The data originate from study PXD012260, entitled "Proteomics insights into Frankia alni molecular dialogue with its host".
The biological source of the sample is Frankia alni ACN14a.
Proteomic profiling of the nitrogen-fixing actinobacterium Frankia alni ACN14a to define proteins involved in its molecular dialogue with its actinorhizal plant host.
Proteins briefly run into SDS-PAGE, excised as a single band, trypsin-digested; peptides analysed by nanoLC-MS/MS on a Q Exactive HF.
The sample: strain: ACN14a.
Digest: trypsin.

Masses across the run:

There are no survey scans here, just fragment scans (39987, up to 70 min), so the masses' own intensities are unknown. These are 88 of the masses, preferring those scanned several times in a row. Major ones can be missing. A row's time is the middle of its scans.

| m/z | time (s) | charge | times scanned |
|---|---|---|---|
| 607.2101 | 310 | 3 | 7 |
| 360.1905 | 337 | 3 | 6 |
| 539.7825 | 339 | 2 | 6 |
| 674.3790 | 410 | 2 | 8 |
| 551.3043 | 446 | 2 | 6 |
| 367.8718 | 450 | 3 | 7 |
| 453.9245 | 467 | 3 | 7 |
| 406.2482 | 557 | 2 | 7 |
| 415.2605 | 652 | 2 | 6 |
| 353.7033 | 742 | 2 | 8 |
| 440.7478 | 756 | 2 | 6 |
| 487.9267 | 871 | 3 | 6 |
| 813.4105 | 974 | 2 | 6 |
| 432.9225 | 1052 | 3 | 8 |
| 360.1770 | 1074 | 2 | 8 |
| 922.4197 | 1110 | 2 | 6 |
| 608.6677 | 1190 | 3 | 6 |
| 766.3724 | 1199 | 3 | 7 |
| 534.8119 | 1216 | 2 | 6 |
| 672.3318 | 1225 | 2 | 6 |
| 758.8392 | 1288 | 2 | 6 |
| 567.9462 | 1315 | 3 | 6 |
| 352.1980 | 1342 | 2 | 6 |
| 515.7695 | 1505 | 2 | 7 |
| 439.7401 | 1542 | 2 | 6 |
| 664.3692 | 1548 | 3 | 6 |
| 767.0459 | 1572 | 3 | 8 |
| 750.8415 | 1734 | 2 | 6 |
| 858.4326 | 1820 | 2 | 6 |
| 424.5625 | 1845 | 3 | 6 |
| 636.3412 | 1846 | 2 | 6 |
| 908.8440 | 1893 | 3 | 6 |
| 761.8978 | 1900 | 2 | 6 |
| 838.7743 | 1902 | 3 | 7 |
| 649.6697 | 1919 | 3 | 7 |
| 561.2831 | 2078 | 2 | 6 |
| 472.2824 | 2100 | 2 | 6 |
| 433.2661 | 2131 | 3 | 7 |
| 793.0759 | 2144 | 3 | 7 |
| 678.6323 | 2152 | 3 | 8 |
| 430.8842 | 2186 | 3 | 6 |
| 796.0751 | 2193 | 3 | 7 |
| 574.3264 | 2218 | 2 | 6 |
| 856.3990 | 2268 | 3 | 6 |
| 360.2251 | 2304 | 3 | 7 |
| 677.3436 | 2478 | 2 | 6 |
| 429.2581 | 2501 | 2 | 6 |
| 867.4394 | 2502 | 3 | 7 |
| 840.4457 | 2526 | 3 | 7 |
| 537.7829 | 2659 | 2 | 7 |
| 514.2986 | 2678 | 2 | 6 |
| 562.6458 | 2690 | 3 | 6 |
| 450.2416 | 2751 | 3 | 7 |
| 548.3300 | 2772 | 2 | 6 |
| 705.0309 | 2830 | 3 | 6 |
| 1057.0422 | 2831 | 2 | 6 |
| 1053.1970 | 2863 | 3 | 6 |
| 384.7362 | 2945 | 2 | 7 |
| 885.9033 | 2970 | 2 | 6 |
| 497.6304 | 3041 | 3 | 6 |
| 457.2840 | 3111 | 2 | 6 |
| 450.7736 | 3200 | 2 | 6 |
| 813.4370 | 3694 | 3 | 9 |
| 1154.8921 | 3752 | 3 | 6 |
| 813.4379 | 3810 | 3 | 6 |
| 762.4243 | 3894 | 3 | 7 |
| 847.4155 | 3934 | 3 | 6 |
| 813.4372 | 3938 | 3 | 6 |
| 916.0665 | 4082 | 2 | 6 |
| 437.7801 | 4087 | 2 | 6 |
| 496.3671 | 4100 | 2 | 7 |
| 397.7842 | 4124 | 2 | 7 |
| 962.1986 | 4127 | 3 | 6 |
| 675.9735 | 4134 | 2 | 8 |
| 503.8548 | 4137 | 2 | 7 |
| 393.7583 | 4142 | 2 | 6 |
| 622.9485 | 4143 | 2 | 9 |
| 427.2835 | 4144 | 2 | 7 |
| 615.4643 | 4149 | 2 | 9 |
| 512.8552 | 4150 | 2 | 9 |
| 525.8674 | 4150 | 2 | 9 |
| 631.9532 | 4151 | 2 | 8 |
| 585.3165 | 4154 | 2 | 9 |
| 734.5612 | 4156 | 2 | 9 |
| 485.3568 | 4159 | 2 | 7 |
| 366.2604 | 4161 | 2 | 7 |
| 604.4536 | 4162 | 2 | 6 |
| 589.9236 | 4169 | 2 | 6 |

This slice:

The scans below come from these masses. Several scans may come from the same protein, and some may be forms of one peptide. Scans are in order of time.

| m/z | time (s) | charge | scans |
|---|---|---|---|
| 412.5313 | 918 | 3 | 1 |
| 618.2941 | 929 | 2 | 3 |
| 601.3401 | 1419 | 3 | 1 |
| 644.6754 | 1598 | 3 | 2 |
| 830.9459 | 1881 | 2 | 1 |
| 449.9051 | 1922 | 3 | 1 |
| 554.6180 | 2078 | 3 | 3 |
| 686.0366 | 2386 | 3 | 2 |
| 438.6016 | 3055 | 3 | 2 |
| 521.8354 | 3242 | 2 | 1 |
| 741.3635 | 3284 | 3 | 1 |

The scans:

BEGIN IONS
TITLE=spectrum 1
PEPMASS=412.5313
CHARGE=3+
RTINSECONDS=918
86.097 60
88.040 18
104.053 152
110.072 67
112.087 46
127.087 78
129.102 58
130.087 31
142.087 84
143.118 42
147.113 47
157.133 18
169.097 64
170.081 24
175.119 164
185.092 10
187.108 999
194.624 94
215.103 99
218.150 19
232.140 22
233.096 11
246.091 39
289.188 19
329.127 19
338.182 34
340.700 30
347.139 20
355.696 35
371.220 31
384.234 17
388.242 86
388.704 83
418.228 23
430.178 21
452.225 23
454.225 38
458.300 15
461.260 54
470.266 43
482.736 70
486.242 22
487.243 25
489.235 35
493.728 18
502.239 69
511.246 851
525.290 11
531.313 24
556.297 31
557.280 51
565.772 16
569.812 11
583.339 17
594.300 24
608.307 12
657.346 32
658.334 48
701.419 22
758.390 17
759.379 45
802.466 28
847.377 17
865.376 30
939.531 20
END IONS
Labelled peaks: 175.119: y1 | 388.242: y3 | 194.624: y3(2+) | 338.182: y6(2+) | 388.704: y7(2+) | 454.225: y8(2+) | 482.736: y9(2+) | 511.246: y10(2+) | 215.103: b2 | 371.220: y3-17 | 486.242: y4-17 | 556.297: y5-18 | 557.280: y5-17 | 657.346: y6-18 | 758.390: y7-18 | 759.379: y7-17 | 502.239: y10-18(2+) | 88.040: a1 | 187.108: a2 | 233.096: MT internal | 246.091: GGM internal | 347.139: GGMT internal | 104.053: imm M | 112.087: imm R-17
Best match: DVGGMTTADGRR 99%

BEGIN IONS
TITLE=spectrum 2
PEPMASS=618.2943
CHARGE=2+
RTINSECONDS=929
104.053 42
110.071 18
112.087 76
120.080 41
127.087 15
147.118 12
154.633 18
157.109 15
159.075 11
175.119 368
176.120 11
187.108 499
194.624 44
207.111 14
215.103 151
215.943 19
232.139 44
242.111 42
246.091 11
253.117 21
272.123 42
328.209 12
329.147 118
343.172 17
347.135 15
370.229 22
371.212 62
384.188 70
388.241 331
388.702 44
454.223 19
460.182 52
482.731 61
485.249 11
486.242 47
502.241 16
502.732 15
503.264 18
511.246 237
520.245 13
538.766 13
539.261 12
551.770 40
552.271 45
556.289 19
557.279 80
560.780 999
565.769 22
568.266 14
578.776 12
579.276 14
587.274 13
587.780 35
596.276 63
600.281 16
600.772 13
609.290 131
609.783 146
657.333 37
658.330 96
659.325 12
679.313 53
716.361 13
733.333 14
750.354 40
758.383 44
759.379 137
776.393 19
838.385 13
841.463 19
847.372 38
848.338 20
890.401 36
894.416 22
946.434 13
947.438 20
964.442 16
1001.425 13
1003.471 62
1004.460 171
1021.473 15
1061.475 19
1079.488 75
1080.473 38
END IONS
Same neutral mass as scan 1, in a different charge state and at about the same time. Shared peaks include scan 1's b2, y1, y3, y7(2+), y8(2+), y9(2+) and y10(2+).
Labelled peaks: 175.119: y1 | 388.241: y3 | 503.264: y4 | 776.393: y7 | 388.702: y7(2+) | 454.223: y8(2+) | 482.731: y9(2+) | 1021.473: y10 | 511.246: y10(2+) | 560.780: y11(2+) | 215.103: b2 | 272.123: b3 | 329.147: b4 | 460.182: b5 | 733.333: b8 | 848.338: b9 | 1061.475: b11 | 157.109: y1-18 | 370.229: y3-18 | 371.212: y3-17 | 485.249: y4-18 | 486.242: y4-17 | 556.289: y5-18 | 557.279: y5-17 | 657.333: y6-18 | 658.330: y6-17 | 758.383: y7-18 | 759.379: y7-17 | 890.401: y8-17 | 946.434: y9-18 | 947.438: y9-17 | 1003.471: y10-18 | 1004.460: y10-17 | 502.241: y10-18(2+) | 502.732: y10-17(2+) | 551.770: y11-18(2+) | 552.271: y11-17(2+) | 187.108: a2 | 609.290: precursor-18(2+) | 609.783: precursor-17(2+) | 246.091: GGM internal | 347.135: GGMT internal | 104.053: imm M | 112.087: imm R-17 | 176.120: y1 iso1
Best match: DVGGMTTADGRR 99%

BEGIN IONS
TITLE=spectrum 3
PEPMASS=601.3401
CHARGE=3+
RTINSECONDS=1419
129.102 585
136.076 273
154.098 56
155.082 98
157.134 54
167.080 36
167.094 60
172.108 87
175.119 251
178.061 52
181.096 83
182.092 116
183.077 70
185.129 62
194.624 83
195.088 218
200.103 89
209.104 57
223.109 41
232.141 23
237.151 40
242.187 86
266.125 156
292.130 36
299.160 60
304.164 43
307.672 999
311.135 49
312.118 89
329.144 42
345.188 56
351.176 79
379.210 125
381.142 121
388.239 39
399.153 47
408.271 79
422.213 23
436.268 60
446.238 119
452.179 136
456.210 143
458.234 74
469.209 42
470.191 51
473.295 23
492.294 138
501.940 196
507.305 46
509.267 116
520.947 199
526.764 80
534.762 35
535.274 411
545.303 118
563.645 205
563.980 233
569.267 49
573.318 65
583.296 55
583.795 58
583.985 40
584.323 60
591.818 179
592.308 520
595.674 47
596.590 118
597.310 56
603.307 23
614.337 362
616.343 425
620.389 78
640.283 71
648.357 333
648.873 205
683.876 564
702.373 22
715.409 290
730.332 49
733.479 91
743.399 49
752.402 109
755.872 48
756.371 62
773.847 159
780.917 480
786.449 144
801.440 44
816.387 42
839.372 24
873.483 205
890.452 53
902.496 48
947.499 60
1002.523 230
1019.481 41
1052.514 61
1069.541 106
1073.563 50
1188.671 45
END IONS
Labelled peaks: 175.119: y1 | 232.141: y2 | 388.239: y3 | 194.624: y3(2+) | 614.337: y5 | 307.672: y5(2+) | 458.234: y8(2+) | 1069.541: y10 | 535.274: y10(2+) | 591.818: y11(2+) | 648.357: y12(2+) | 683.876: y13(2+) | 752.402: y14(2+) | 501.940: y14(3+) | 780.917: y15(2+) | 520.947: y15(3+) | 563.645: y16(3+) | 242.187: b2 | 436.268: b4 | 507.305: b5 | 620.389: b6 | 733.479: b7 | 1188.671: b12 | 597.310: y5-17 | 299.160: y5-17(2+) | 1052.514: y10-17 | 526.764: y10-17(2+) | 743.399: y14-18(2+) | 408.271: a4 | 266.125: GHA internal | 379.210: GHAL internal | 456.210: PGVSD internal | 563.980: y16(3+) iso1
Best match: LKGHALLPGVSDPERGR 99%

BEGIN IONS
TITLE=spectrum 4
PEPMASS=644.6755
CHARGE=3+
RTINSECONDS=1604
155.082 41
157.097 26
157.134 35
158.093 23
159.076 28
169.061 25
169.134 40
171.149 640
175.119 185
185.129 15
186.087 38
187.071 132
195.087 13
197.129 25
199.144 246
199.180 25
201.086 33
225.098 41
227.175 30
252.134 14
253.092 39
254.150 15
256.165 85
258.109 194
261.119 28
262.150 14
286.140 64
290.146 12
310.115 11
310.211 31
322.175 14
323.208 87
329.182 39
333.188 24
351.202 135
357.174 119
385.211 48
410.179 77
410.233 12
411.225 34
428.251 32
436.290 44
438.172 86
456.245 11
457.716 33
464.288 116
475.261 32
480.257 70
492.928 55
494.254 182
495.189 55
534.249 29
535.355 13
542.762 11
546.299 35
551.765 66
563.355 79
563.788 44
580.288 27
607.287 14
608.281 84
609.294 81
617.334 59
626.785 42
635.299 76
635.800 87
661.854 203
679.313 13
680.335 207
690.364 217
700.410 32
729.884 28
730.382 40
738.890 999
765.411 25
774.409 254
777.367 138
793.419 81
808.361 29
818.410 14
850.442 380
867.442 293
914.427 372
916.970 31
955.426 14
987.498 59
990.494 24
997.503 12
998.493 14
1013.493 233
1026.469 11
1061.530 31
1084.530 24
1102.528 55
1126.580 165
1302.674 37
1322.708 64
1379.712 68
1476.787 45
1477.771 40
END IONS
Labelled peaks: 175.119: y1 | 290.146: y2 | 475.261: y4 | 546.299: y5 | 617.334: y6 | 777.367: y7 | 914.427: y8 | 457.716: y8(2+) | 1013.493: y9 | 1126.580: y10 | 563.788: y10(2+) | 1322.708: y12 | 661.854: y12(2+) | 1379.712: y13 | 690.364: y13(2+) | 1476.787: y14 | 738.890: y14(2+) | 774.409: y15(2+) | 867.442: y17(2+) | 916.970: y18(2+) | 199.144: b2 | 256.165: b3 | 385.211: b4 | 456.245: b5 | 158.093: y1-17 | 729.884: y14-18(2+) | 730.382: y14-17(2+) | 765.411: y15-18(2+) | 171.149: a2 | 428.251: a5 | 155.082: PG internal | 157.097: VG internal | 159.076: GE-28 internal | 169.061: GE-18 internal | 169.134: PV-28 internal | 187.071: GE internal | 197.129: PV internal | 201.086: EA internal | 252.134: PGP internal | 254.150: GPV internal | 258.109: GEA internal | 286.140: VGE internal | 310.211: PVL internal | 351.202: PGPV internal | 357.174: VGEA internal | 464.288: PGPVL internal | 563.355: PGPVLV internal
Best match: VVGEAPGPVLVHC[+57.0215]AAGKDR 99%

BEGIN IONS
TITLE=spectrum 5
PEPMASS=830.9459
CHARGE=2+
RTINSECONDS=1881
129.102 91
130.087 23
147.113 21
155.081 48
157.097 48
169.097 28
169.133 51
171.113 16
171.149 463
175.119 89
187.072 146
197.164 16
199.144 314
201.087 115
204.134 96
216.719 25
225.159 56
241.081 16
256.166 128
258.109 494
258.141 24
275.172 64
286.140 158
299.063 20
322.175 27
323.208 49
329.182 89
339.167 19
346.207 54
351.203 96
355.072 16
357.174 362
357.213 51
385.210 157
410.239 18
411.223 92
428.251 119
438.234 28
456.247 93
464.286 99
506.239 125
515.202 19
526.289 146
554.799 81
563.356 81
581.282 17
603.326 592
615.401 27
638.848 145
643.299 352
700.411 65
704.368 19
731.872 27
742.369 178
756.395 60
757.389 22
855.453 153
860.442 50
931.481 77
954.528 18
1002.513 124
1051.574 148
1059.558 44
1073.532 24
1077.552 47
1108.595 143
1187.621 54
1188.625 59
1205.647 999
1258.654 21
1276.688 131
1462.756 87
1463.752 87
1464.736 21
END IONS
Compared with scan 4, this peptide measures about 271.13 Da lighter. The peaks in common include that scan's b2, b3, b4 and b5. Moved by the same mass: that scan's y4 to 204.134 (y2 here), y5 to 275.172 (y3 here), y6 to 346.207 (y4 here), y7 to 506.239 (y5 here), y8 to 643.299 (y6 here).
Labelled peaks: 147.113: y1 | 204.134: y2 | 275.172: y3 | 346.207: y4 | 506.239: y5 | 643.299: y6 | 742.369: y7 | 855.453: y8 | 954.528: y9 | 1051.574: y10 | 526.289: y10(2+) | 1108.595: y11 | 554.799: y11(2+) | 1205.647: y12 | 603.326: y12(2+) | 1276.688: y13 | 638.848: y13(2+) | 1462.756: y15 | 731.872: y15(2+) | 199.144: b2 | 256.166: b3 | 385.210: b4 | 456.247: b5 | 129.102: y1-18 | 130.087: y1-17 | 258.141: y3-17 | 329.182: y4-17 | 1188.625: y12-17 | 438.234: b5-18 | 171.149: a2 | 357.213: a4 | 428.251: a5 | 155.081: PG internal | 157.097: VG internal | 169.097: AP internal | 187.072: GE internal | 201.087: EA internal | 258.109: GEA internal | 286.140: VGE internal | 351.203: PGPV internal | 464.286: PGPVL internal | 563.356: PGPVLV internal | 1463.752: y15 iso1
Best match: VVGEAPGPVLVHC[+57.0215]AAGK 99%

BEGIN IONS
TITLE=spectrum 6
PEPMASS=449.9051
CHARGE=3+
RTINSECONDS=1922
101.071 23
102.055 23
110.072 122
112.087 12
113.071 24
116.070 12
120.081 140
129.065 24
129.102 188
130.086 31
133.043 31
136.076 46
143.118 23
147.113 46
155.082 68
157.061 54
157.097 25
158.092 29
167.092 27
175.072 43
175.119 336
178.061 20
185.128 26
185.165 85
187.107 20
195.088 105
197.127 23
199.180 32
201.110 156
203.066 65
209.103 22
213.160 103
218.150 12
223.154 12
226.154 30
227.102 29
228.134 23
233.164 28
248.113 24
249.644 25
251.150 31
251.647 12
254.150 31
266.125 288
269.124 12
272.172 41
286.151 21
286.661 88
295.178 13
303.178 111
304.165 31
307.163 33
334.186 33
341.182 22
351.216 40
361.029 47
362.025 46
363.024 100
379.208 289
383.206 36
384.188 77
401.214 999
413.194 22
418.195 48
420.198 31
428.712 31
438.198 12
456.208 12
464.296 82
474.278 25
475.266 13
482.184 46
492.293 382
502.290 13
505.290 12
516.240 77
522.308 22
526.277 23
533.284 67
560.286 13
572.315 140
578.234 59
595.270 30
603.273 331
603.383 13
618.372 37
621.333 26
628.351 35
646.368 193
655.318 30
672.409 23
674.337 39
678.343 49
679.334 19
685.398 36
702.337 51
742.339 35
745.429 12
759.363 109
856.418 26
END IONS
Labelled peaks: 175.119: y1 | 304.165: y2 | 401.214: y3 | 201.110: y3(2+) | 516.240: y4 | 603.273: y5 | 702.337: y6 | 759.363: y7 | 856.418: y8 | 428.712: y8(2+) | 195.088: b2 | 266.125: b3 | 379.208: b4 | 492.293: b5 | 295.178: b6(2+) | 646.368: b7 | 745.429: b8 | 158.092: y1-17 | 286.151: y2-18 | 383.206: y3-18 | 384.188: y3-17 | 742.339: y7-17 | 420.198: y8-17(2+) | 533.284: y10-17(2+) | 248.113: b3-18 | 474.278: b5-18 | 628.351: b7-18 | 167.092: a2 | 351.216: a4 | 464.296: a5 | 618.372: a7 | 129.102: GV-28 internal | 155.082: PG internal | 157.097: GV internal | 175.072: SD-28 internal | 185.128: AL internal | 187.107: VS internal | 203.066: SD internal | 209.103: HA internal | 227.102: PE internal | 254.150: PGV internal | 341.182: PGVS internal | 456.208: PGVSD internal | 102.055: imm E | 110.072: imm H | 112.087: imm R-17
Best match: GHALLPGVSDPER 99%

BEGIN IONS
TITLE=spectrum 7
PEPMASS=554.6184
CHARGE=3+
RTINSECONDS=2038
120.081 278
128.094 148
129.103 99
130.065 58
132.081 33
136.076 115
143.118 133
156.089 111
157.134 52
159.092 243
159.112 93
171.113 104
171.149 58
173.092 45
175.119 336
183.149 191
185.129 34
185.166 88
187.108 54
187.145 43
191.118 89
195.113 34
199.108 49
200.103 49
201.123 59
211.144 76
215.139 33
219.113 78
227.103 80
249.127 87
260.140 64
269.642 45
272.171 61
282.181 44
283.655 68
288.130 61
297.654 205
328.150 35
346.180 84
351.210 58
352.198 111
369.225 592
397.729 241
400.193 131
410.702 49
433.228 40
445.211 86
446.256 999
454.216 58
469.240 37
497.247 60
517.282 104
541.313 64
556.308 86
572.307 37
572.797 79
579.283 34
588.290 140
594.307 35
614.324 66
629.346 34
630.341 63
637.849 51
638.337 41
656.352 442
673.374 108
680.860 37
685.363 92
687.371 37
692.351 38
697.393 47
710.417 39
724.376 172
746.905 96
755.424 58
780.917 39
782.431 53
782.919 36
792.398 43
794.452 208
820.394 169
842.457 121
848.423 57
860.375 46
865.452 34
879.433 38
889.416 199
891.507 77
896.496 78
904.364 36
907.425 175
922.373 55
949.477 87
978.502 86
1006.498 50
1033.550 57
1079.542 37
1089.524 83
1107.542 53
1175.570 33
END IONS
Labelled peaks: 175.119: y1 | 272.171: y2 | 369.225: y3 | 656.352: y5 | 755.424: y6 | 842.457: y7 | 400.193: b4 | 497.247: b5 | 249.127: b5(2+) | 297.654: b6(2+) | 346.180: b7(2+) | 820.394: b8 | 410.702: b8(2+) | 907.425: b9 | 454.216: b9(2+) | 1006.498: b10 | 1107.542: b11 | 352.198: y3-17 | 269.642: y4-17(2+) | 638.337: y5-18 | 889.416: b9-18 | 445.211: b9-18(2+) | 1089.524: b11-18 | 792.398: a8 | 879.433: a9 | 978.502: a10 | 1079.542: a11 | 159.092: imm W
Best match: AGDRPPPESVTWPPR 99%

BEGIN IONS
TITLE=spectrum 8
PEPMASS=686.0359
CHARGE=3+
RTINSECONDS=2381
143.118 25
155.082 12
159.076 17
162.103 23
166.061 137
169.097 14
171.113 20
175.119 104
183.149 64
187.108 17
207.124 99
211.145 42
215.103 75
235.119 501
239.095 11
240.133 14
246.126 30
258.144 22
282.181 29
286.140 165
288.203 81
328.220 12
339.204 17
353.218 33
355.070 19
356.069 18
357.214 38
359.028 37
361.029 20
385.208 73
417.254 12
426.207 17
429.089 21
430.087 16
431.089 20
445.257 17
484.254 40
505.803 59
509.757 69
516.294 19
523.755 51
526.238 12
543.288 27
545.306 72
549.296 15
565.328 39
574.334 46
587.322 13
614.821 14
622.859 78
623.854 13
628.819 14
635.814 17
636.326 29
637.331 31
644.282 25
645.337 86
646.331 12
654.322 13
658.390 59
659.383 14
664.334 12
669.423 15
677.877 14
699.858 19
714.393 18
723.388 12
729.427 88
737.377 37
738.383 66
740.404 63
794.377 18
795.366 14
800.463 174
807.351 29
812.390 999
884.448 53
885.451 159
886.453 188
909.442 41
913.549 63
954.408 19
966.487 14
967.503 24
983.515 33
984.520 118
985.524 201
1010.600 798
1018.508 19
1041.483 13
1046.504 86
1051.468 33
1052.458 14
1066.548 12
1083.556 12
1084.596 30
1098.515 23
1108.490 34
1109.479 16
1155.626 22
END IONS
Labelled peaks: 175.119: y1 | 288.203: y2 | 545.306: y5 | 658.390: y6 | 729.427: y7 | 800.463: y8 | 913.549: y9 | 1010.600: y10 | 505.803: y10(2+) | 574.334: y11(2+) | 622.859: y12(2+) | 159.076: b2 | 258.144: b3 | 543.288: b5 | 812.390: b8 | 909.442: b9 | 1046.504: b10 | 523.755: b10(2+) | 628.819: b12(2+) | 664.334: b13(2+) | 699.858: b14(2+) | 565.328: y11-18(2+) | 240.133: b3-18 | 794.377: b8-18 | 795.366: b8-17 | 1018.508: a10 | 143.118: AV-28 internal | 155.082: GP internal | 171.113: AV internal | 183.149: PL-28 internal | 207.124: PH-28 internal | 211.145: PL internal | 235.119: PH internal | 282.181: PLA internal | 353.218: PLAA internal | 426.207: RGPD internal | 445.257: PHPL internal | 516.294: PHPLA internal
Best match: SAVERGPDPHPLAALGAEIR 99%

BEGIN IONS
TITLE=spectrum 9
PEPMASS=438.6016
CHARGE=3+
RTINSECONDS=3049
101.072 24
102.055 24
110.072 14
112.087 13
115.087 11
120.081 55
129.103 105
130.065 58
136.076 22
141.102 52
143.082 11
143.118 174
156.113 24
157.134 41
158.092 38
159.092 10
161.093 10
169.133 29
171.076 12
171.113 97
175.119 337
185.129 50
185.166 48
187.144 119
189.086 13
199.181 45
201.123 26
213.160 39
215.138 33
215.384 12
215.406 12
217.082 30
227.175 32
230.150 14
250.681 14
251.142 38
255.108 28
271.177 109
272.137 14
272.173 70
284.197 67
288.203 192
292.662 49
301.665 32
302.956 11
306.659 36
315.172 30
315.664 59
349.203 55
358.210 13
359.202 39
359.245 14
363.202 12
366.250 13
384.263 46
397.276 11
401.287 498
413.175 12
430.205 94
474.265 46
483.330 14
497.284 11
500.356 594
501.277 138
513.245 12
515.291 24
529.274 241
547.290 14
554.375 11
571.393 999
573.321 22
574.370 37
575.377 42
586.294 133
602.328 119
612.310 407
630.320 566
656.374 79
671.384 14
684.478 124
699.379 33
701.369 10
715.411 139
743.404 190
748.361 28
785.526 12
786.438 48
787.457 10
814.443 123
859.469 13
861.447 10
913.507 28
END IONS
Labelled peaks: 175.119: y1 | 288.203: y2 | 401.287: y3 | 500.356: y4 | 250.681: y4(2+) | 571.393: y5 | 684.478: y6 | 785.526: y7 | 272.137: b2 | 430.205: b4 | 529.274: b5 | 630.320: b6 | 315.664: b6(2+) | 743.404: b7 | 814.443: b8 | 913.507: b9 | 158.092: y1-17 | 271.177: y2-17 | 384.263: y3-17 | 483.330: y4-17 | 255.108: b2-17 | 413.175: b4-17 | 612.310: b6-18 | 306.659: b6-18(2+) | 363.202: b7-18(2+) | 501.277: a5 | 602.328: a6 | 715.411: a7 | 143.118: AV-28 internal | 157.134: IA-28 internal | 171.113: AV internal | 185.129: IA internal | 185.166: VL-28 internal | 187.144: TI-28 internal | 199.181: LL-28 internal | 201.123: VT internal | 213.160: VL internal | 215.138: TI internal | 227.175: LL internal | 284.197: IAV internal | 112.087: imm R-17
Best match: DRTGVTIAVLLR 99%

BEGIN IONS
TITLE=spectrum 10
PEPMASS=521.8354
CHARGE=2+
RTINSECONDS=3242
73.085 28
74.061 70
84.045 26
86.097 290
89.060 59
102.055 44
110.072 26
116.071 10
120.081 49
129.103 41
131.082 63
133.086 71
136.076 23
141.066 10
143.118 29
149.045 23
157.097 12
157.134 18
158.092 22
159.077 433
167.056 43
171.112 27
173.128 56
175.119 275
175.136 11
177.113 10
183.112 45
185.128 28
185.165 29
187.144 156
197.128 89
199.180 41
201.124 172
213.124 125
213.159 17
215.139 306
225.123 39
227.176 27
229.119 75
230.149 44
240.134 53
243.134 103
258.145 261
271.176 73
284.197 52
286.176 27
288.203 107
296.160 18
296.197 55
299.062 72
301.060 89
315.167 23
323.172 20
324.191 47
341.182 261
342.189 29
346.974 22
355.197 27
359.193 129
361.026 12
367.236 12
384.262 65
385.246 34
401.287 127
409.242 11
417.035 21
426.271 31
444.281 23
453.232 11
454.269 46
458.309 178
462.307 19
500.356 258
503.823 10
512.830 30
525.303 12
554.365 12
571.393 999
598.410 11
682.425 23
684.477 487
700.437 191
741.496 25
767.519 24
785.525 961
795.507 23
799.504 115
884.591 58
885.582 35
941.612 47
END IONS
Compared with scan 9, this peptide measures about 271.13 Da lighter. Shared peaks include that scan's y1, y2, y3, y4, y5, y6 and y7. Moved by the same mass: scan 9's b4 to 159.077 (b2 here), b5 to 258.145 (b3 here), b6 to 359.193 (b4 here).
Labelled peaks: 175.119: y1 | 288.203: y2 | 401.287: y3 | 500.356: y4 | 571.393: y5 | 684.477: y6 | 785.525: y7 | 884.591: y8 | 941.612: y9 | 159.077: b2 | 258.145: b3 | 359.193: b4 | 158.092: y1-17 | 271.176: y2-17 | 384.262: y3-17 | 554.365: y5-17 | 767.519: y7-18 | 462.307: y9-18(2+) | 141.066: b2-18 | 240.134: b3-18 | 341.182: b4-18 | 454.269: b5-18 | 525.303: b6-18 | 74.061: a1 | 131.082: a2 | 230.149: a3 | 512.830: precursor-18(2+) | 129.103: GV-28 internal | 143.118: AV-28 internal | 157.097: GV internal | 157.134: IA-28 internal | 171.112: AV internal | 173.128: VT-28 internal | 183.112: VT-18 internal | 185.128: IA internal | 185.165: VL-28 internal | 187.144: TI-28 internal | 197.128: TI-18 internal | 199.180: LL-28 internal | 201.124: VT internal | 213.159: VL internal | 215.139: TI internal | 227.176: LL internal | 284.197: IAV internal | 286.176: TIA internal | 385.246: VTIA internal | 86.097: imm L/I
Best match: TGVTIAVLLR 99%

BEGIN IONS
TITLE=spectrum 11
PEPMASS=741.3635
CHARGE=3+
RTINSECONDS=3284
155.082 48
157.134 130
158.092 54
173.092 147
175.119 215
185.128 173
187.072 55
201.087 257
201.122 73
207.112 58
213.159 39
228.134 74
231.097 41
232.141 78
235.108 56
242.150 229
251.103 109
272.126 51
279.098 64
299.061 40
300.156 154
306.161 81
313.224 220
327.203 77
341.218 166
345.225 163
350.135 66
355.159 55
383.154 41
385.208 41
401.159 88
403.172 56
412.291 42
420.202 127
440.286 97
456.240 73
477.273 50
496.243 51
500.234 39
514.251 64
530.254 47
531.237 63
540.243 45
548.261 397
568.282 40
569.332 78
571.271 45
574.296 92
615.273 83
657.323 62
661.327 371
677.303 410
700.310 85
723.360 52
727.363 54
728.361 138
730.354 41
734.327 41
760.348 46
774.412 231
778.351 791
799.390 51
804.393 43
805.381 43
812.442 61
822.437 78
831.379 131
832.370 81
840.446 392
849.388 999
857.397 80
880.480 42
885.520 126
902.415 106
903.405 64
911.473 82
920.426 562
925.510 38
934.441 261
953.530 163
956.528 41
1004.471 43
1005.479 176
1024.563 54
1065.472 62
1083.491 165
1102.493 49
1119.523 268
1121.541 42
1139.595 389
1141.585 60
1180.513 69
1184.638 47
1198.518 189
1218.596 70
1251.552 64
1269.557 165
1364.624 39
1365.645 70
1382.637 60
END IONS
Labelled peaks: 175.119: y1 | 306.161: y2 | 420.202: y3 | 548.261: y4 | 677.303: y5 | 778.351: y6 | 849.388: y7 | 920.426: y8 | 1083.491: y9 | 1198.518: y10 | 1269.557: y11 | 1382.637: y12 | 185.128: b2 | 242.150: b3 | 341.218: b4 | 440.286: b5 | 569.332: b6 | 840.446: b9 | 953.530: b10 | 1024.563: b11 | 1139.595: b12 | 158.092: y1-17 | 403.172: y3-17 | 530.254: y4-18 | 531.237: y4-17 | 760.348: y6-18 | 831.379: y7-18 | 902.415: y8-18 | 903.405: y8-17 | 1065.472: y9-18 | 1180.513: y10-18 | 1251.552: y11-18 | 1364.624: y12-18 | 822.437: b9-18 | 157.134: a2 | 313.224: a4 | 412.291: a5 | 155.082: AT-18 internal | 173.092: AT internal | 187.072: EG internal | 207.112: YA-28 internal | 213.159: VL internal | 228.134: AGV internal | 231.097: TE internal | 235.108: YA internal | 251.103: DY-28 internal | 272.126: GDV internal | 279.098: DY internal | 300.156: LAD internal | 327.203: AGVV internal | 350.135: ADY internal | 385.208: GVVE internal
Best match: LAGVVEGDVLADYAATEQNMR 99%

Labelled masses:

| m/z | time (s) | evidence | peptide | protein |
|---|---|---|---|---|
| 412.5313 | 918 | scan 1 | DVGGMTTADGRR | Tyrosine specific protein phosphatase (Q0RP91) |
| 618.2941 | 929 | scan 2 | DVGGMTTADGRR | Tyrosine specific protein phosphatase (Q0RP91) |
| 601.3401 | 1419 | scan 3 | LKGHALLPGVSDPERGR | Tyrosine specific protein phosphatase (Q0RP91) |
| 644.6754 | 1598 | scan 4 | VVGEAPGPVLVHC[+57.0215]AAGKDR | Tyrosine specific protein phosphatase (Q0RP91) |
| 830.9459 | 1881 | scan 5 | VVGEAPGPVLVHC[+57.0215]AAGK | Tyrosine specific protein phosphatase (Q0RP91) |
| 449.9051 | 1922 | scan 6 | GHALLPGVSDPER | Tyrosine specific protein phosphatase (Q0RP91) |
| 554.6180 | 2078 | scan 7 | AGDRPPPESVTWPPR | Tyrosine specific protein phosphatase (Q0RP91) |
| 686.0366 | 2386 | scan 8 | SAVERGPDPHPLAALGAEIR | Tyrosine specific protein phosphatase (Q0RP91) |
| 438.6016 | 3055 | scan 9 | DRTGVTIAVLLR | Tyrosine specific protein phosphatase (Q0RP91) |
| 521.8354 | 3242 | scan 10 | TGVTIAVLLR | Tyrosine specific protein phosphatase (Q0RP91) |
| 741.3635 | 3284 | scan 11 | LAGVVEGDVLADYAATEQNMR | Tyrosine specific protein phosphatase (Q0RP91) |

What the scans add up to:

- Scans 1, 2, 3, 4, 5, 6, 7, 8, 9, 10 and 11: 10 peptides of Tyrosine specific protein phosphatase (FRAAL1993, Q0RP91). These scans cover residues 35-46, 60-74, 81-100, 146-195 and 201-217 of its 264 residues.